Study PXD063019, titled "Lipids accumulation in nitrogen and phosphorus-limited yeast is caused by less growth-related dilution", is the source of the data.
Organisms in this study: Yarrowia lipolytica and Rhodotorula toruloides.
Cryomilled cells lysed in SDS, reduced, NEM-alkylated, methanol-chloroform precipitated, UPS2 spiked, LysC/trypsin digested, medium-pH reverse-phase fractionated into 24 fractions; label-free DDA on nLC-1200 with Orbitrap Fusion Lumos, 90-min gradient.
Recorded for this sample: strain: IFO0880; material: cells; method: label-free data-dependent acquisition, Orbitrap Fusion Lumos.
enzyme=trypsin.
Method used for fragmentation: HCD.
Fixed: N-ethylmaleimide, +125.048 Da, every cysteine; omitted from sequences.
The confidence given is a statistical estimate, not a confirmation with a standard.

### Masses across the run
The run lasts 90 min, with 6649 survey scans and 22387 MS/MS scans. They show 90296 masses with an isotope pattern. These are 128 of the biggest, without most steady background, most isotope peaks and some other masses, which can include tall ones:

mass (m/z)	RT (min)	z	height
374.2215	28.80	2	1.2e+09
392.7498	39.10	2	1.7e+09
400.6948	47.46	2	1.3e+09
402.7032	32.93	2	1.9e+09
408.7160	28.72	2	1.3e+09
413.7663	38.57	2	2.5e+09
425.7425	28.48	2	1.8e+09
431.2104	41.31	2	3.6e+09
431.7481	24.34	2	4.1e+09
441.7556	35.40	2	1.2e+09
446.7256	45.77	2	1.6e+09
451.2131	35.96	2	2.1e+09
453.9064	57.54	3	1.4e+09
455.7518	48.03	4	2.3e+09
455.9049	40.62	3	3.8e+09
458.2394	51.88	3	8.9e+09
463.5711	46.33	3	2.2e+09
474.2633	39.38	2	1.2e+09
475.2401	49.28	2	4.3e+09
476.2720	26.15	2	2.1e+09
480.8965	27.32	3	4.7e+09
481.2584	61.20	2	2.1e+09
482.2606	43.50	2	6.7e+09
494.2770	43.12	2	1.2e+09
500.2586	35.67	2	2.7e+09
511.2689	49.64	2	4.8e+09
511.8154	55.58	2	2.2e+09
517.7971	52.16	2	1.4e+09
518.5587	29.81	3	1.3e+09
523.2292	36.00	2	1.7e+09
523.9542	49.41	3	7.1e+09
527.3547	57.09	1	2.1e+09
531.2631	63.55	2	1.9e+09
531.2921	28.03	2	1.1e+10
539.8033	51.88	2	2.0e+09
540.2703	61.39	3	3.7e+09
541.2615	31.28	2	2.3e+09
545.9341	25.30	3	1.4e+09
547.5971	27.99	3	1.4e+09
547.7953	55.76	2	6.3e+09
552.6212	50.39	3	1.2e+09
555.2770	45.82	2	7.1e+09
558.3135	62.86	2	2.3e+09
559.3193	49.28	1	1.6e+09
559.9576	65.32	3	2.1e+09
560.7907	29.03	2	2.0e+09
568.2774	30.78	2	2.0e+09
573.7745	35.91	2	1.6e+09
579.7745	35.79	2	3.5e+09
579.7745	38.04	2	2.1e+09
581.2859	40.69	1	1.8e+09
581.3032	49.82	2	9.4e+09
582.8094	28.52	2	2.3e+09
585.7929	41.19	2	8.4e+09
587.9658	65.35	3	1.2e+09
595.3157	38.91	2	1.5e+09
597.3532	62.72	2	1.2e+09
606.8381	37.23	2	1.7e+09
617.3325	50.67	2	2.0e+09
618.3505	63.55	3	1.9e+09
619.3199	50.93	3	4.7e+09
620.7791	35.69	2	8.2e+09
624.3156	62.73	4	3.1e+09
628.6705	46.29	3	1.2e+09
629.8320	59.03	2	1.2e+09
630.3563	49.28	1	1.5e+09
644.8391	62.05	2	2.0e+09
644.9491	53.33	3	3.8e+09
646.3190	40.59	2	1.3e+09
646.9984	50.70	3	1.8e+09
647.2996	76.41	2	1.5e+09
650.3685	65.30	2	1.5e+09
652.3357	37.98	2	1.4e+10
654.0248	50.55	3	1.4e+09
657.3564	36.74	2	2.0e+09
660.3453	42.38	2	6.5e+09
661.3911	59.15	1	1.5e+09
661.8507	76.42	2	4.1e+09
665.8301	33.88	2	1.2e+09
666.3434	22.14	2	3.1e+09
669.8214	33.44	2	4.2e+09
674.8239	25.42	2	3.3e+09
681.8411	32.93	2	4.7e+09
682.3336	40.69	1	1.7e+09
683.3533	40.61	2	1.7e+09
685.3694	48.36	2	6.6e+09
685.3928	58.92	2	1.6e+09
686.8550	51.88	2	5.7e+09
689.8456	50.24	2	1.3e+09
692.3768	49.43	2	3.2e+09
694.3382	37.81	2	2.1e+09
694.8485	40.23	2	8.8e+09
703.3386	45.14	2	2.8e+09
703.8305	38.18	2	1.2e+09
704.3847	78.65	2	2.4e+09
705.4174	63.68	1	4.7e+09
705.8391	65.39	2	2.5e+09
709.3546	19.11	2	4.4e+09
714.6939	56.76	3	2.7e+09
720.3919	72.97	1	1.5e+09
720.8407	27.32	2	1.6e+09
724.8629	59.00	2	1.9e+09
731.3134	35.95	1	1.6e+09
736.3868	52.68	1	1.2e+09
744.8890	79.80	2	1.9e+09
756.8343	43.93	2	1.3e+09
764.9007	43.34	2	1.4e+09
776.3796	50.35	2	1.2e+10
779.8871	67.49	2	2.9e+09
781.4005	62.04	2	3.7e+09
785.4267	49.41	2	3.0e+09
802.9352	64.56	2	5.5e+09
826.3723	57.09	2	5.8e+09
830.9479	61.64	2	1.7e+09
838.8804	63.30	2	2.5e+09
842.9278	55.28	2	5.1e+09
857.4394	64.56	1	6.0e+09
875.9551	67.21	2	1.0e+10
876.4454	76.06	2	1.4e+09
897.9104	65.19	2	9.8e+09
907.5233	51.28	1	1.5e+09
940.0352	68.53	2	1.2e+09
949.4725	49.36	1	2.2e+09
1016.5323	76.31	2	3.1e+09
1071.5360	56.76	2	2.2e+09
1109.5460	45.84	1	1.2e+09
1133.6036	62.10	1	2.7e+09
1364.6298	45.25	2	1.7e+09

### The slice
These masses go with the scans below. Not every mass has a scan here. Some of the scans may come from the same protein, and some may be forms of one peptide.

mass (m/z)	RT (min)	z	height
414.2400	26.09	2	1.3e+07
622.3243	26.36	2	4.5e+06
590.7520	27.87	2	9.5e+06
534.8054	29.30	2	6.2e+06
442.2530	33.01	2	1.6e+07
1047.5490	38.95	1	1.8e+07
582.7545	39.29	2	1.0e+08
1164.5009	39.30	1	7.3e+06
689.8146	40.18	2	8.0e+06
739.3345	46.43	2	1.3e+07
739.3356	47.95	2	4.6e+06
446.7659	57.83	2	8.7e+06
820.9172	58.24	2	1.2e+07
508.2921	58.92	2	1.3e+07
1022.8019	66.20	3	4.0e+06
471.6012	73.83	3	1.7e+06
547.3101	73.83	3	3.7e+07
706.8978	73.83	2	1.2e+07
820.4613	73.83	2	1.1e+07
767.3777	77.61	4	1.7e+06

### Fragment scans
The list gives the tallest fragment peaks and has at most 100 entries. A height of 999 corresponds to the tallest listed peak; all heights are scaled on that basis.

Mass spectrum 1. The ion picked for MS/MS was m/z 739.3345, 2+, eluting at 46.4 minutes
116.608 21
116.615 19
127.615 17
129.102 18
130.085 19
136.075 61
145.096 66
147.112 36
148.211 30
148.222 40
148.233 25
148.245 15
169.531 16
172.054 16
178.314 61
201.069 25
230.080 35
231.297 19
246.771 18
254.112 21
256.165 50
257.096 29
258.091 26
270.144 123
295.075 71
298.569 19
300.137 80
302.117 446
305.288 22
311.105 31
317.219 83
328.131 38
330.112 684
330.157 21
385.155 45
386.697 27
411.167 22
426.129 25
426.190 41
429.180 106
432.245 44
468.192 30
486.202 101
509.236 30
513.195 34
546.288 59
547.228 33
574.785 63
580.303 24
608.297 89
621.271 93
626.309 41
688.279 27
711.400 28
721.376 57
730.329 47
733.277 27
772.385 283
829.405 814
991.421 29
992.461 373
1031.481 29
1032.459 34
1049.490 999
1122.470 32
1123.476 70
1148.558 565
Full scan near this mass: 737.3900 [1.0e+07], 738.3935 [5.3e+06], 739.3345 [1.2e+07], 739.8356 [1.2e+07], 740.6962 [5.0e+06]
Leading candidate: TCVGYGPENDGLK
Conf.: 99%
Fragment assignments: 1049.490 -> y10 | 829.405 -> y8 | 330.112 -> b2 | 1148.558 -> y11 | 302.117 -> a2 | 992.461 -> y9 | 772.385 -> y7 | 429.180 -> b3 | 486.202 -> b4 | 317.219 -> y3 | 300.137 -> CV-CO internal | 574.785 -> y11++ | 136.075 -> imm. Y | 546.288 -> y5 | 730.329 -> precursor-H2O++ | 385.155 -> CVG internal | 432.245 -> y4 | 328.131 -> CV internal | 147.112 -> y1 | 1032.459 -> y10-NH3 | 513.195 -> PENDG internal | 468.192 -> b4-H2O | 1031.481 -> y10-H2O | 688.279 -> b6-H2O | 386.697 -> y7++ | 411.167 -> b3-H2O | 130.085 -> y1-NH3 | 129.102 -> y1-H2O

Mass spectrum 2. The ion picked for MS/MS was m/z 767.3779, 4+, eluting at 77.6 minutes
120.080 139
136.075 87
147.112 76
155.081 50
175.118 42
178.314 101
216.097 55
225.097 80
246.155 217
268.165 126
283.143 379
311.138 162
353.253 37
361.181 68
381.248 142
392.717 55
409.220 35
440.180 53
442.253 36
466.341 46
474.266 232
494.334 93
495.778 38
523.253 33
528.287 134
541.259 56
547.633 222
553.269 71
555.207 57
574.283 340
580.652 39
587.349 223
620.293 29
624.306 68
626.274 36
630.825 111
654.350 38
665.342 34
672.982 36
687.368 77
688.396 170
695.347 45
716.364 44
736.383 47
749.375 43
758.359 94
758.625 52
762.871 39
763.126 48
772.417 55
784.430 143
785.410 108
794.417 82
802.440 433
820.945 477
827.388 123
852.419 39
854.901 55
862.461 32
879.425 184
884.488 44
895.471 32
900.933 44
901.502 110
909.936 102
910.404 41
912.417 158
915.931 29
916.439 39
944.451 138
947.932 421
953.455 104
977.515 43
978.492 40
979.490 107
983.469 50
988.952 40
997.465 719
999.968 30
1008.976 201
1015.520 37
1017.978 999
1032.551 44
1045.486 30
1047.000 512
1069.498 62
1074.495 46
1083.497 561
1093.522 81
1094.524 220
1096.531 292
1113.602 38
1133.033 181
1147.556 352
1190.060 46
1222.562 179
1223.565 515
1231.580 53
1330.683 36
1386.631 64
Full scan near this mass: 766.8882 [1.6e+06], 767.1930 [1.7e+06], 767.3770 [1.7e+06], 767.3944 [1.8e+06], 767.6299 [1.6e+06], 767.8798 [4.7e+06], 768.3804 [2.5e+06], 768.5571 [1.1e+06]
Leading candidate: SHTNIAAVTLQGHPEFDSEMVNTIIDAR
Conf.: 99%
Fragment assignments: 1017.978 -> b19++ | 1083.497 -> b20++ | 802.440 -> y7 | 474.266 -> y4 | 587.349 -> y5 | 246.155 -> y2 | 1008.976 -> b19-H2O++ | 1133.033 -> b21++ | 688.396 -> y6 | 784.430 -> y7-H2O | 120.080 -> imm. F | 944.451 -> b18-H2O++ | 827.388 -> b23+++ | 901.502 -> y8 | 785.410 -> y7-NH3 | 953.455 -> b18++ | 909.936 -> b17++ | 758.359 -> y20+++ | 794.417 -> b8 | 225.097 -> b2 | 553.269 -> b5 | 624.306 -> b6 | 361.181 -> y3 | 216.097 -> TN internal | 392.717 -> y7-H2O++ | 1231.580 -> y11-NH3 | 440.180 -> b4 | 763.126 -> precursor-NH3++++ | 1074.495 -> b20-H2O++ | 1190.060 -> b22++ | 695.347 -> b7 | 884.488 -> y8-NH3 | 900.933 -> b17-H2O++ | 1032.551 -> y9 | 175.118 -> y1 | 762.871 -> precursor-H2O++++ | 852.419 -> b16++ | 495.778 -> b10-H2O++ | 1015.520 -> y9-NH3 | 442.253 -> y8-H2O++ | 1330.683 -> b13 | 895.471 -> b9

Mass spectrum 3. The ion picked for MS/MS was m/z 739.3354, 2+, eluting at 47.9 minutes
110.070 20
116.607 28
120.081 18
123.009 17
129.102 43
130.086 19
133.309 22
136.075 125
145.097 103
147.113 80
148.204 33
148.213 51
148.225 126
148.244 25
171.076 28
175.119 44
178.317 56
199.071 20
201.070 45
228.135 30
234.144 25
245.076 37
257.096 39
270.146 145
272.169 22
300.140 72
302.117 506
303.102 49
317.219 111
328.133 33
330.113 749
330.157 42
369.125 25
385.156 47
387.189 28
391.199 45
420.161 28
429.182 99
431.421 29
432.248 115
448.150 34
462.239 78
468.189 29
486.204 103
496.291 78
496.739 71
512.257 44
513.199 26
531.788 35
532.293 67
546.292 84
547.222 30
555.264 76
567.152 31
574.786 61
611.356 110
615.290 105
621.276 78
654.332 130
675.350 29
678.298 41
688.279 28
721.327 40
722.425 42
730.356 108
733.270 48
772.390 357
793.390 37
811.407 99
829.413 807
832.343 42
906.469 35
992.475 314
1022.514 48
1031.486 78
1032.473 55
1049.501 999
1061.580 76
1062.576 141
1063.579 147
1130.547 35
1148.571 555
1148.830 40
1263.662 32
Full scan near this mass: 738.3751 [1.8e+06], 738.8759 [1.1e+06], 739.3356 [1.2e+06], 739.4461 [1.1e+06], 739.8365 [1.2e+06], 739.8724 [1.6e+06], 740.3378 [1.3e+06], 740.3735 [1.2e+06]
The same precursor as scan 1. The peaks in common include scan 1's y4, y5, y7, y8, y9, y10, y11 and y11++.
Leading candidate: TCVGYGPENDGLK
Conf.: 99%
Fragment assignments: 1049.501 -> y10 | 829.413 -> y8 | 330.113 -> b2 | 1148.571 -> y11 | 302.117 -> a2 | 772.390 -> y7 | 992.475 -> y9 | 136.075 -> imm. Y | 432.248 -> y4 | 317.219 -> y3 | 486.204 -> b4 | 811.407 -> y8-H2O | 429.182 -> b3 | 546.292 -> y5 | 147.113 -> y1 | 1031.486 -> y10-H2O | 300.140 -> CV-CO internal | 496.739 -> y9++ | 574.786 -> y11++ | 1032.473 -> y10-NH3 | 385.156 -> CVG internal | 129.102 -> y1-H2O | 1130.547 -> y11-H2O | 328.133 -> CV internal | 468.189 -> b4-H2O | 688.279 -> b6-H2O | 513.199 -> PENDG internal | 130.086 -> y1-NH3

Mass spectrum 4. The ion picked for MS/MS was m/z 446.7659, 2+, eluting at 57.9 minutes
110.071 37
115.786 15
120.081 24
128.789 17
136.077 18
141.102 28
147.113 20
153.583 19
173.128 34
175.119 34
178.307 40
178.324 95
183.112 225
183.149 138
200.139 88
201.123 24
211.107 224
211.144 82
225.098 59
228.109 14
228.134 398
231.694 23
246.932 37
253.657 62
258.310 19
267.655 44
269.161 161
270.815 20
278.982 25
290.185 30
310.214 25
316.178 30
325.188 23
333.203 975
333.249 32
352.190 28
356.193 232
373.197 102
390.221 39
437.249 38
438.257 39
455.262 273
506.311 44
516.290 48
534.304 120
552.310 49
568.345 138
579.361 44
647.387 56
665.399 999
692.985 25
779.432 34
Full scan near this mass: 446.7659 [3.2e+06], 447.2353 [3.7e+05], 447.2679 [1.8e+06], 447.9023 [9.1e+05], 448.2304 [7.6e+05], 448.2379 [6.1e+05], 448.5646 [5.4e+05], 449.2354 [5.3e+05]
Leading candidate: LNPLVSHL
Conf.: 99%
Fragment assignments: 665.399 -> y6 | 333.203 -> y6++ | 228.134 -> b2 | 455.262 -> y4 | 356.193 -> y3 | 211.107 -> b2-NH3 | 269.161 -> y2 | 568.345 -> y5 | 183.149 -> PL-CO internal | 534.304 -> PLVSH internal | 200.139 -> a2 | 211.144 -> PL internal | 225.098 -> SH internal | 647.387 -> y6-H2O | 438.257 -> precursor-NH3++ | 390.221 -> y7++ | 437.249 -> y4-H2O | 110.071 -> imm. H | 310.214 -> PLV internal | 325.188 -> b3

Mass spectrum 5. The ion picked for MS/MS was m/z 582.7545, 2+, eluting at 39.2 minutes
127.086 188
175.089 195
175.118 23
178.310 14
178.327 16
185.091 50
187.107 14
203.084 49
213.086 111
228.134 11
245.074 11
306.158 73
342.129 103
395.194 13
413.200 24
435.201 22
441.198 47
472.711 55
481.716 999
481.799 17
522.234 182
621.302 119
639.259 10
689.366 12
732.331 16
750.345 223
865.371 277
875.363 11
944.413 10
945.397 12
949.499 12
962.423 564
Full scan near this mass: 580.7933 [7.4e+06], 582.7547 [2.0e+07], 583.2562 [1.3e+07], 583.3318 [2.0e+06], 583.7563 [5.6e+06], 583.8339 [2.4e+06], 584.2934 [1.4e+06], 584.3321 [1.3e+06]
Leading candidate: AMPDEVSEMR
Conf.: 99%
Fragment assignments: 481.716 -> y8++ | 962.423 -> y8 | 865.371 -> y7 | 750.345 -> y6 | 175.089 -> a2 | 522.234 -> y4 | 621.302 -> y5 | 213.086 -> PD internal | 342.129 -> PDE internal | 306.158 -> y2 | 472.711 -> y8-H2O++ | 185.091 -> PD-CO internal | 203.084 -> b2 | 441.198 -> PDEV internal | 175.118 -> y1 | 435.201 -> y3 | 732.331 -> y6-H2O | 187.107 -> VS internal | 945.397 -> y8-NH3 | 245.074 -> DE internal | 944.413 -> y8-H2O

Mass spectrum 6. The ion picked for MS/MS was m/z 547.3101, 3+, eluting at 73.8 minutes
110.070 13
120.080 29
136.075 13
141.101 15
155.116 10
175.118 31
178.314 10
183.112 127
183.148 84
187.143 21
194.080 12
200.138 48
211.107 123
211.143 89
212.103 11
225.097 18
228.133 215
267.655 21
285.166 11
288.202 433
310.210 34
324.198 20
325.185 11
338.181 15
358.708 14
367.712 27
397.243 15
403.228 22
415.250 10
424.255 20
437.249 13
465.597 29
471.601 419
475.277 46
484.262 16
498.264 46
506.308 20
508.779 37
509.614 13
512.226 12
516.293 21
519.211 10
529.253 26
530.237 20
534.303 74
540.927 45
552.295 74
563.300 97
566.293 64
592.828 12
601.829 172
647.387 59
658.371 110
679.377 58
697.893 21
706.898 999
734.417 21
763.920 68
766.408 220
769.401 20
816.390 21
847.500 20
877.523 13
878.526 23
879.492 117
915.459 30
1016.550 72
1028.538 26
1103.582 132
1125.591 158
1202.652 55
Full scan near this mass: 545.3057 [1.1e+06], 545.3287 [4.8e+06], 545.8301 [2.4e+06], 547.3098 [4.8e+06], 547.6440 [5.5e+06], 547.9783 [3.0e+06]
Relative to scan 4, the neutral mass is about 747.39 Da heavier. The peaks in common include scan 4's b2 and b3. Shifted by that mass, divided by the ion's charge: that scan's y2 to 1016.550 (y8 here), y3 to 1103.582 (y9 here), y4 to 1202.652 (y10 here), y6++ to 706.898 (y12++ here), y7++ to 763.920 (y13++ here).
Leading candidate: LNPLVSHLSLYDIR
Conf.: 99%
Fragment assignments: 706.898 -> y12++ | 288.202 -> y2 | 471.601 -> y12+++ | 766.408 -> y6 | 228.133 -> b2 | 601.829 -> y10++ | 1103.582 -> y9 | 211.107 -> b2-NH3 | 879.492 -> y7 | 658.371 -> y11++ | 211.143 -> PL internal | 183.148 -> PL-CO internal | 552.295 -> y9++ | 534.303 -> PLVSH internal | 1016.550 -> y8 | 763.920 -> y13++ | 566.293 -> y4 | 647.387 -> PLVSHL internal | 679.377 -> y5 | 1202.652 -> y10 | 200.138 -> a2 | 508.779 -> y8++ | 310.210 -> PLV internal | 175.118 -> y1 | 403.228 -> y3 | 697.893 -> y12-H2O++ | 424.255 -> NPLV internal | 225.097 -> SH internal | 338.181 -> SHL internal | 397.243 -> PLVS internal | 437.249 -> LVSH internal | 136.075 -> imm. Y | 509.614 -> y13+++ | 110.070 -> imm. H | 592.828 -> y10-H2O++ | 325.185 -> b3 | 212.103 -> NP internal

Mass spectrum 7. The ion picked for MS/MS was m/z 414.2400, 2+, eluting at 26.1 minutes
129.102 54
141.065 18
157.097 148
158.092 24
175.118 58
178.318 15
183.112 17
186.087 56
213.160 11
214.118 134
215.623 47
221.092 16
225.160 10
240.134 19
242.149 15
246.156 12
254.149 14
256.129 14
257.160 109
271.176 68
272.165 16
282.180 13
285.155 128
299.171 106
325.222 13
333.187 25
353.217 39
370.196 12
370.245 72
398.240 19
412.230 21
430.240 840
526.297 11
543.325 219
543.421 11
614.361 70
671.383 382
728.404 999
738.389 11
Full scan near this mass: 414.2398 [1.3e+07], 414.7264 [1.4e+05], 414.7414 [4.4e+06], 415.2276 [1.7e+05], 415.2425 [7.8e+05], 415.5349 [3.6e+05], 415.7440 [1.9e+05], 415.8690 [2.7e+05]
Leading candidate: VGGALPSAR
Conf.: 99%
Fragment assignments: 728.404 -> y8 | 430.240 -> y4 | 671.383 -> y7 | 543.325 -> y5 | 157.097 -> b2 | 214.118 -> b3 | 285.155 -> b4 | 257.160 -> a4 | 299.171 -> y6-NH3++ | 370.245 -> a5 | 614.361 -> y6 | 175.118 -> y1 | 186.087 -> GGA internal | 129.102 -> a2 | 215.623 -> y4++ | 333.187 -> y3 | 158.092 -> y1-NH3 | 412.230 -> y4-H2O | 398.240 -> b5 | 272.165 -> y5++ | 242.149 -> GAL internal | 256.129 -> PSA internal | 282.180 -> ALP internal | 246.156 -> y2 | 526.297 -> y5-NH3

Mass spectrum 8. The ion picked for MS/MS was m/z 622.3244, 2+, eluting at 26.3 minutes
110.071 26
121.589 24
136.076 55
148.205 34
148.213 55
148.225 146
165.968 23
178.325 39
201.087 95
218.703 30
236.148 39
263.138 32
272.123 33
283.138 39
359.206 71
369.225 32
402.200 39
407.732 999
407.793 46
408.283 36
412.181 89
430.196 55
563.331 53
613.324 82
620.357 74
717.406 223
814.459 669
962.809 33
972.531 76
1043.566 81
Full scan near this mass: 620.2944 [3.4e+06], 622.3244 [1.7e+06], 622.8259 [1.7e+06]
Leading candidate: AEAGTPPGPPPPR
Conf.: 99%
Fragment assignments: 407.732 -> y8++ | 814.459 -> y8 | 717.406 -> y7 | 201.087 -> b2 | 412.181 -> b5-H2O | 613.324 -> precursor-H2O++ | 1043.566 -> y11 | 972.531 -> y10 | 620.357 -> y6 | 359.206 -> y7++ | 430.196 -> b5 | 563.331 -> y5 | 402.200 -> a5 | 272.123 -> b3 | 369.225 -> y3

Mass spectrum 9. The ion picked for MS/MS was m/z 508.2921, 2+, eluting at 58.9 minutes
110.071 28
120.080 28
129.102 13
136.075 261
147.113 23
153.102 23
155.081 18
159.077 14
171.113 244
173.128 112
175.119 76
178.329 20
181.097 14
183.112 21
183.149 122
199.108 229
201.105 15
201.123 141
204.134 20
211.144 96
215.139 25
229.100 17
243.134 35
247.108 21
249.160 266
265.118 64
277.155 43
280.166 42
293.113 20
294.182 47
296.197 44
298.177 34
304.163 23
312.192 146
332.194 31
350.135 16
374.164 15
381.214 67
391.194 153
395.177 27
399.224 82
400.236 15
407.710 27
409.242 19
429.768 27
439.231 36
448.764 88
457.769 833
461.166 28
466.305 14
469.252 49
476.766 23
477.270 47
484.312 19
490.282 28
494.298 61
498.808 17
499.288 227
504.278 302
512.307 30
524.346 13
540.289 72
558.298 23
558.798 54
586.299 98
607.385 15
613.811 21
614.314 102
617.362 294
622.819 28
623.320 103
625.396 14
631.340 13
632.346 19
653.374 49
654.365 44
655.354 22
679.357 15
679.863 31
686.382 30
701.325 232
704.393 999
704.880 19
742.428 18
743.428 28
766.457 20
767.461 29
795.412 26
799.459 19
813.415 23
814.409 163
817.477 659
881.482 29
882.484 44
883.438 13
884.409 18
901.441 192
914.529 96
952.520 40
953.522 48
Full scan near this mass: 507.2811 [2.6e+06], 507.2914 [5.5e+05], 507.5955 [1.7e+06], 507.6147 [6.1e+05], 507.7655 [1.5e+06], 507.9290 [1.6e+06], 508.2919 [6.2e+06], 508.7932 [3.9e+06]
Leading candidate: TPLSLLSER
Conf.: 99%
Fragment assignments: 704.393 -> y6 | 457.769 -> y8++ | 817.477 -> y7 | 504.278 -> y4 | 617.362 -> y5 | 171.113 -> a2 | 199.108 -> b2 | 499.288 -> precursor-H2O++ | 391.194 -> y3 | 312.192 -> b3 | 201.123 -> LS internal | 183.149 -> PL-CO internal | 173.128 -> LS-CO internal | 914.529 -> y8 | 211.144 -> PL internal | 448.764 -> y8-H2O++ | 399.224 -> b4 | 175.119 -> y1 | 381.214 -> b4-H2O | 494.298 -> b5-H2O | 294.182 -> b3-H2O | 280.166 -> PLS-H2O internal | 298.177 -> PLS internal | 686.382 -> y6-H2O | 512.307 -> b5 | 304.163 -> y2 | 183.112 -> LS-H2O internal | 484.312 -> a5 | 409.242 -> y7++ | 607.385 -> b6-H2O | 374.164 -> y3-NH3 | 400.236 -> y7-H2O++ | 181.097 -> b2-H2O | 625.396 -> b6 | 524.346 -> PLSLL internal
Looks chimeric with: YIEYADLLAHQGK/3 at m/z 507.60, with 147.113 -> y1 | 204.134 -> y2 | 277.155 -> b2 | 332.194 -> y3 | 469.252 -> y4 | 540.289 -> y5 | 653.374 -> y6 | 766.457 -> y7 | 881.482 -> y8 | 952.520 -> y9

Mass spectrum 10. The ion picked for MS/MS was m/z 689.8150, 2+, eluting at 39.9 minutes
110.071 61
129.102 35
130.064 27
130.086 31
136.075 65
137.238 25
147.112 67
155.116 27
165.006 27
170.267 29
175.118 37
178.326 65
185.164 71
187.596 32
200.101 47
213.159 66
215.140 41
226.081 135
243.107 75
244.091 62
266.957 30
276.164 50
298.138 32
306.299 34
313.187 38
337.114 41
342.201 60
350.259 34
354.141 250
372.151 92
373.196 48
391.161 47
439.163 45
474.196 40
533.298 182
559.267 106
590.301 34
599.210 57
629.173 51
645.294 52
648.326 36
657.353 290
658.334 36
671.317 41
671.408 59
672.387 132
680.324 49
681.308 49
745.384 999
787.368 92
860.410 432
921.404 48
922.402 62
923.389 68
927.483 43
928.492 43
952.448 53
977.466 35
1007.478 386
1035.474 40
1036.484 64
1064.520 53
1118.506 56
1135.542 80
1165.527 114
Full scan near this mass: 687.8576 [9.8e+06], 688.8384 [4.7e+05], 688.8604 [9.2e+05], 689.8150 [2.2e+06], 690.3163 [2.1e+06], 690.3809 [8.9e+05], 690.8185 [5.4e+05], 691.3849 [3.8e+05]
Leading candidate: ENQFDPDSGITR
Conf.: 99%
Fragment assignments: 745.384 -> y7 | 860.410 -> y8 | 1007.478 -> y9 | 354.141 -> b3-H2O | 533.298 -> y5 | 226.081 -> b2-H2O | 559.267 -> y10-H2O++ | 372.151 -> b3 | 1135.542 -> y10 | 243.107 -> NQ internal | 244.091 -> b2 | 1118.506 -> y10-NH3 | 276.164 -> y2 | 681.308 -> precursor-NH3++ | 373.196 -> y7++ | 391.161 -> QFD internal | 215.140 -> IT internal | 175.118 -> y1 | 648.326 -> y6

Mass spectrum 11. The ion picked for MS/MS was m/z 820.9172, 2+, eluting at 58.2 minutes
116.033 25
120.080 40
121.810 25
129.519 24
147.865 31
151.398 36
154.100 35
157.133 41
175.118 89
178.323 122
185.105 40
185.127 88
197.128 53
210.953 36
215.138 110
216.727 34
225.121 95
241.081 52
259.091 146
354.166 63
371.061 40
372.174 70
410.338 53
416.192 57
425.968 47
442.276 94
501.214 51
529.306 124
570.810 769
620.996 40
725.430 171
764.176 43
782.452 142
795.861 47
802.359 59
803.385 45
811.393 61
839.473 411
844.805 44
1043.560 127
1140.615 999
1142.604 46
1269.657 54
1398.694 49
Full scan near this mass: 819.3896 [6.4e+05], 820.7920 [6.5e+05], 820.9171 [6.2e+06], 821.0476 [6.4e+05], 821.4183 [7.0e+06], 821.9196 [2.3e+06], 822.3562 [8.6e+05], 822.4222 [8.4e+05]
Leading candidate: ELEEPGFGGPVSPAVR
Conf.: 99%
Fragment assignments: 1140.615 -> y12 | 570.810 -> y12++ | 839.473 -> y9 | 725.430 -> y7 | 259.091 -> EE internal | 782.452 -> y8 | 1043.560 -> y11 | 529.306 -> y5 | 215.138 -> a2 | 225.121 -> b2-H2O | 442.276 -> y4 | 175.118 -> y1 | 372.174 -> b3 | 354.166 -> b3-H2O | 802.359 -> b7 | 416.192 -> PGFGG internal | 1269.657 -> y13 | 197.128 -> PV internal | 241.081 -> EE-H2O internal | 501.214 -> b4 | 1398.694 -> y14 | 120.080 -> imm. F

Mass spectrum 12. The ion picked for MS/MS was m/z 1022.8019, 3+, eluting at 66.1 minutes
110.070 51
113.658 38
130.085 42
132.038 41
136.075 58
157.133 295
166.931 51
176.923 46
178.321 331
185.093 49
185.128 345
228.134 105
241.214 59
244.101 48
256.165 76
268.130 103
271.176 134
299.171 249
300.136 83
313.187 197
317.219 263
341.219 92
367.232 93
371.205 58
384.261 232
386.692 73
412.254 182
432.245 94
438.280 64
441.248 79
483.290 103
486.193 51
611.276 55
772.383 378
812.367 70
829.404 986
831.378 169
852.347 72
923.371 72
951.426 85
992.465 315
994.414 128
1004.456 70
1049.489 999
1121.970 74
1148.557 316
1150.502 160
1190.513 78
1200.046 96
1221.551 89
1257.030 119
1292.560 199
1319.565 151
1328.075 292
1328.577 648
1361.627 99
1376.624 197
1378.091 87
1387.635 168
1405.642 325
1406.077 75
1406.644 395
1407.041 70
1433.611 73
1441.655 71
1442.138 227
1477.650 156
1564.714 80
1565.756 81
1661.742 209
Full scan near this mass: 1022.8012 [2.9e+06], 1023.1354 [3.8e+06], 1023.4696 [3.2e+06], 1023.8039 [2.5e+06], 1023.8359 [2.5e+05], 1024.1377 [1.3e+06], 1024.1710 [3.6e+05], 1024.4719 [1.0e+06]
Compared with scan 3, the neutral mass is about 1588.73 Da heavier. Recurring here: scan 3's y3, y4, y7, y8, y9, y10 and y11.
Leading candidate: LAAGVAADVGHCNTPSTCVGYGPENDGLK
Conf.: 99%
Fragment assignments: 1049.489 -> y10 | 829.404 -> y8 | 1328.577 -> y24++ isotope | 1406.644 -> b14 isotope | 772.383 -> y7 | 185.128 -> b2 | 1405.642 -> b14 | 1148.557 -> y11 | 992.465 -> y9 | 157.133 -> a2 | 1328.075 -> y24++ | 317.219 -> y3 | 299.171 -> AAGV internal | 384.261 -> a5 | 1661.742 -> y15 | 1292.560 -> y23++ | 313.187 -> b4 | 1376.624 -> y12 | 412.254 -> b5 | 831.378 -> y15++ | 1387.635 -> b14-H2O | 1477.650 -> y13 | 1319.565 -> y24-NH3++ | 1257.030 -> y22++ | 228.134 -> AGV internal | 483.290 -> b6 | 432.245 -> y4 | 1564.714 -> y14 | 1190.513 -> y21-H2O++ | 256.165 -> b3 | 386.692 -> y7++ | 1441.655 -> y27++ | 812.367 -> y8-NH3 | 136.075 -> imm. Y | 110.070 -> imm. H | 185.093 -> PS internal | 130.085 -> y1-NH3

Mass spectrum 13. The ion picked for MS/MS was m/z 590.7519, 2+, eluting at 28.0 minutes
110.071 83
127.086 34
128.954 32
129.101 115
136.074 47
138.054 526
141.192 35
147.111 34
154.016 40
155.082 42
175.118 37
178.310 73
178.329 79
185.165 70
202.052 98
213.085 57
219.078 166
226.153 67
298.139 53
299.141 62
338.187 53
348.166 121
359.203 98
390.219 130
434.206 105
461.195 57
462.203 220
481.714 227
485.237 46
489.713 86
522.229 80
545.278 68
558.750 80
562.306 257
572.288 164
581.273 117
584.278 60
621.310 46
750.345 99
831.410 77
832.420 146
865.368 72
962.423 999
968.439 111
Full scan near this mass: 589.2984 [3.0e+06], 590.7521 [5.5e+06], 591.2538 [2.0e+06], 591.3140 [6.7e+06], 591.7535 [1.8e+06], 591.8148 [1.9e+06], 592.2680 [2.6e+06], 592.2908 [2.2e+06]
Against scan 5, the neutral mass is about 15.99 Da heavier. The peaks in common include scan 5's y1, y4, y6, y7, y8 and y8++. Moved by the same mass: that scan's b2 to 219.078.
Leading candidate: AM(+15.99)PDEVSEMR
Conf.: 99%
Fragment assignments: 962.423 -> y8 | 481.714 -> y8++ | 219.078 -> b2 | 750.345 -> y6 | 522.229 -> y4 | 558.750 -> precursor-CH4SO++ | 865.368 -> y7 | 155.082 -> b2-CH4SO | 175.118 -> y1

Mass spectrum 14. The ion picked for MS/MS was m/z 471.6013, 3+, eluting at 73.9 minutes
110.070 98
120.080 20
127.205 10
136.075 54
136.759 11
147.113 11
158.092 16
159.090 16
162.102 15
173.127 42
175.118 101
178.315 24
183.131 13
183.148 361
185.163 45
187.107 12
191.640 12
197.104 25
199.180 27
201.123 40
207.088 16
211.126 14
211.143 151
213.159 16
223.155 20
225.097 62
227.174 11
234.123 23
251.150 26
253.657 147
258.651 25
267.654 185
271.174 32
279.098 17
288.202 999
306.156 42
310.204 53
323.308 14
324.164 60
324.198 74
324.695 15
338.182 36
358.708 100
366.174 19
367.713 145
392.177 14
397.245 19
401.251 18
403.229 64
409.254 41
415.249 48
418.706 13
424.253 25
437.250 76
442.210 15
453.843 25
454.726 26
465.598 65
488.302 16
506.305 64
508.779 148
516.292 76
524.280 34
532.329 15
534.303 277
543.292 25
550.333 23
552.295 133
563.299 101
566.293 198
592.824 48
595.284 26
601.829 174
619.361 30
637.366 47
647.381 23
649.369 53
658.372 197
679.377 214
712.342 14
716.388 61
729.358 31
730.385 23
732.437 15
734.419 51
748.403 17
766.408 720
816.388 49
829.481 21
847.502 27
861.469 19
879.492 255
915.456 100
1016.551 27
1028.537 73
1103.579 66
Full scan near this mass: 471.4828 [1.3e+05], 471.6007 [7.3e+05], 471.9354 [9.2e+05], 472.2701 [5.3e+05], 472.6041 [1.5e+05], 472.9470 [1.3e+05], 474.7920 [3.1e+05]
Relative to scan 6, this peptide measures about 227.13 Da lighter. The two peak together, so the shorter may have broken off the longer in the ion source. Shared peaks include scan 6's y6, y7, y8, y8++, y9, y9++, y10++ and y11++.
Leading candidate: PLVSHLSLYDIR
Conf.: 99%
Fragment assignments: 288.202 -> y2 | 766.408 -> y6 | 183.148 -> a2 | 534.303 -> b5 | 879.492 -> y7 | 679.377 -> y5 | 566.293 -> y4 | 658.372 -> y11++ | 267.654 -> b5++ | 601.829 -> y10++ | 211.143 -> b2 | 508.779 -> y8++ | 367.713 -> b7++ | 552.295 -> y9++ | 175.118 -> y1 | 563.299 -> b10++ | 358.708 -> b7-H2O++ | 110.070 -> imm. H | 437.250 -> LVSH internal | 516.292 -> b5-H2O | 324.198 -> b6++ | 1103.579 -> y9 | 465.598 -> precursor-H2O+++ | 506.305 -> a5 | 403.229 -> y3 | 225.097 -> SH internal | 324.164 -> VSH internal | 136.075 -> imm. Y | 649.369 -> y11-H2O++ | 734.419 -> b7 | 415.249 -> b8-H2O++ | 592.824 -> y10-H2O++ | 185.163 -> LV-CO internal | 306.156 -> VSH-H2O internal | 173.127 -> LS-CO internal | 201.123 -> LS internal | 338.182 -> SHL internal | 271.174 -> y2-NH3 | 847.502 -> b8 | 1016.551 -> y8 | 251.150 -> HL internal | 543.292 -> y9-H2O++ | 424.253 -> b8++ | 197.104 -> SH-CO internal | 258.651 -> b5-H2O++ | 647.381 -> b6 | 223.155 -> HL-CO internal | 397.245 -> b4 | 748.403 -> y6-H2O | 279.098 -> YD internal | 213.159 -> LV internal | 207.088 -> SH-H2O internal | 158.092 -> y1-NH3 | 187.107 -> VS internal

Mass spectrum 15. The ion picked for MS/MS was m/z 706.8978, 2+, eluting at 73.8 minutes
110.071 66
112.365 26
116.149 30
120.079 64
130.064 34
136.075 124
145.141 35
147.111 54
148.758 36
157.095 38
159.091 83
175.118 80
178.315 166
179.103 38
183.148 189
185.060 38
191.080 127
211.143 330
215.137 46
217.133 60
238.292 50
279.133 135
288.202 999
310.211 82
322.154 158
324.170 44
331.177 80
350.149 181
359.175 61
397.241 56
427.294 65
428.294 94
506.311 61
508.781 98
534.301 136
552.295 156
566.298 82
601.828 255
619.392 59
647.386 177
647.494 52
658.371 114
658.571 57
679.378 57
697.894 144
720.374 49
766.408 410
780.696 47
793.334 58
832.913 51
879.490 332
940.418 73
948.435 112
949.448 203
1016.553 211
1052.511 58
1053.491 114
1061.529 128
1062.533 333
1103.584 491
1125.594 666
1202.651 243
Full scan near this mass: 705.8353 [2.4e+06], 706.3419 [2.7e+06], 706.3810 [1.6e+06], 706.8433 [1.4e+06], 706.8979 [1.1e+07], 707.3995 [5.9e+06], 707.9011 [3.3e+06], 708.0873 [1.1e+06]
The same neutral mass as scan 14, in a different charge state and at about the same time. Shared peaks include scan 14's y6, y7, y8, y8++, y9, y9++, y10++ and y11++.
Leading candidate: PLVSHLSLYDIR
Conf.: 99%
Fragment assignments: 288.202 -> y2 | 1125.594 -> b10 | 1103.584 -> y9 | 766.408 -> y6 | 879.490 -> y7 | 211.143 -> b2 | 601.828 -> y10++ | 1202.651 -> y10 | 1016.553 -> y8 | 183.148 -> a2 | 647.386 -> b6 | 552.295 -> y9++ | 697.894 -> precursor-H2O++ | 534.301 -> b5 | 136.075 -> imm. Y | 658.371 -> y11++ | 508.781 -> y8++ | 566.298 -> y4 | 310.211 -> b3 | 175.118 -> y1 | 110.071 -> imm. H | 506.311 -> a5 | 619.392 -> a6 | 679.378 -> y5 | 397.241 -> b4

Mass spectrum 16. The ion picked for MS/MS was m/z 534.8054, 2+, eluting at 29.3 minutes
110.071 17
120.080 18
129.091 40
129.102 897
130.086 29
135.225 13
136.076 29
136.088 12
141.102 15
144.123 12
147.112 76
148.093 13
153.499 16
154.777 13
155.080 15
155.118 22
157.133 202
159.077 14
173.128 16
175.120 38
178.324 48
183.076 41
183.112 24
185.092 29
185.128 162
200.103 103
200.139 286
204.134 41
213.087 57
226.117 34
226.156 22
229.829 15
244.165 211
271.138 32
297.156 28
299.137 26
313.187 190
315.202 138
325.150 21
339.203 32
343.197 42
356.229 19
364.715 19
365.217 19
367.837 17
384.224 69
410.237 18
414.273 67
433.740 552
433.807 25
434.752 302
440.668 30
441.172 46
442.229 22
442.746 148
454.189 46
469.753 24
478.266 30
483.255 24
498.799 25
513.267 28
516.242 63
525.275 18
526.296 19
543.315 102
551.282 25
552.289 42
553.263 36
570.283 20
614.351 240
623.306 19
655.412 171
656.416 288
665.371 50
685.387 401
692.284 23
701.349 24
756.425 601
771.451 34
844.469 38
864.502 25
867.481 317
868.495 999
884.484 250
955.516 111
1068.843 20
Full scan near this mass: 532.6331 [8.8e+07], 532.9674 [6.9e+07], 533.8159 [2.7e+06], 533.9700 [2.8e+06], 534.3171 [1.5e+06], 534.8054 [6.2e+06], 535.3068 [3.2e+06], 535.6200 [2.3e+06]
Leading candidate: LAQAAAEVAPK
Conf.: 99%
Fragment assignments: 129.102 -> y1-H2O | 756.425 -> y8 | 433.740 -> y9-H2O++ | 685.387 -> y7 | 884.484 -> y9 | 614.351 -> y6 | 244.165 -> y2 | 157.133 -> a2 | 313.187 -> b3 | 185.128 -> b2 | 442.746 -> y9++ | 315.202 -> y3 | 955.516 -> y10 | 200.103 -> AQ internal | 543.315 -> y5 | 147.112 -> y1 | 384.224 -> b4 | 414.273 -> y4 | 343.197 -> y7++ | 271.138 -> AQA internal | 478.266 -> y10++ | 130.086 -> y1-NH3 | 469.753 -> y10-NH3++ | 226.156 -> y2-H2O | 356.229 -> a4 | 526.296 -> b6

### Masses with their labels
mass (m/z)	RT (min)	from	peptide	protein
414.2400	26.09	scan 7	VGGALPSAR	FACT complex subunit POB3 (A0A061BEP3)
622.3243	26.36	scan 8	AEAGTPPGPPPPR	malate dehydrogenase (A0A0K3CQJ5)
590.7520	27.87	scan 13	AM(+15.99)PDEVSEMR	FACT complex subunit POB3 (A0A061BEP3)
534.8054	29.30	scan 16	LAQAAAEVAPK	malate dehydrogenase (A0A0K3CQJ5)
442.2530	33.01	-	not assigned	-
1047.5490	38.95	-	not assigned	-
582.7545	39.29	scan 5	AMPDEVSEMR	FACT complex subunit POB3 (A0A061BEP3)
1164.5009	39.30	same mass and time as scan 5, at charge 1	AMPDEVSEMR	FACT complex subunit POB3 (A0A061BEP3)
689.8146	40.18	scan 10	ENQFDPDSGITR	RNA helicase (A0A061AMY7)
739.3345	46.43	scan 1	TCVGYGPENDGLK	malate dehydrogenase (A0A0K3CQJ5)
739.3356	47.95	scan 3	TCVGYGPENDGLK	malate dehydrogenase (A0A0K3CQJ5)
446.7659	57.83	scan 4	LNPLVSHL	malate dehydrogenase (A0A0K3CQJ5)
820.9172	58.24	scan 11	ELEEPGFGGPVSPAVR	RNA helicase (A0A061AMY7)
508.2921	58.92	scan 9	TPLSLLSER	RNA helicase (A0A061AMY7)
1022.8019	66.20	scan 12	LAAGVAADVGHCNTPSTCVGYGPENDGLK	malate dehydrogenase (A0A0K3CQJ5)
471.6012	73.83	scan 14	PLVSHLSLYDIR	malate dehydrogenase (A0A0K3CQJ5)
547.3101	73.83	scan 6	LNPLVSHLSLYDIR	malate dehydrogenase (A0A0K3CQJ5)
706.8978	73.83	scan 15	PLVSHLSLYDIR	malate dehydrogenase (A0A0K3CQJ5)
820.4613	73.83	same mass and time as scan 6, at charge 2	LNPLVSHLSLYDIR	malate dehydrogenase (A0A0K3CQJ5)
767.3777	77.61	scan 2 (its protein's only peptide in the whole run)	SHTNIAAVTLQGHPEFDSEMVNTIIDAR	BY PROTMAP: gi|472584205|gb|EMS21811.1| GMP synthase [Rhodosporidium toruloides NP11] gi|647394469|emb|CDR35699.1| RHTO0S01e05160g1_1 [Rhodosporidium toruloides] (A0A0K3CL65) (rests on one peptide)

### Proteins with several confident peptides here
- Scans 1, 3, 4, 6, 8, 12, 14, 15 and 16: 7 peptides of malate dehydrogenase (FGENESH: predicted gene_15.109, A0A0K3CQJ5). These scans cover residues 1769-1781, 2130-2172 and 2209-2219 of its 2428 residues.
- Scans 5, 7 and 13: 2 peptides of FACT complex subunit POB3 (RHTO0S_12e03730g, A0A061BEP3). These scans cover residues 172-181 and 432-440 of its 586 residues.
- Scans 9, 10 and 11: 3 peptides of RNA helicase (RHTO0S_03e09934g, A0A061AMY7). These scans cover residues 65-73, 1059-1070 and 1479-1494 of its 1507 residues.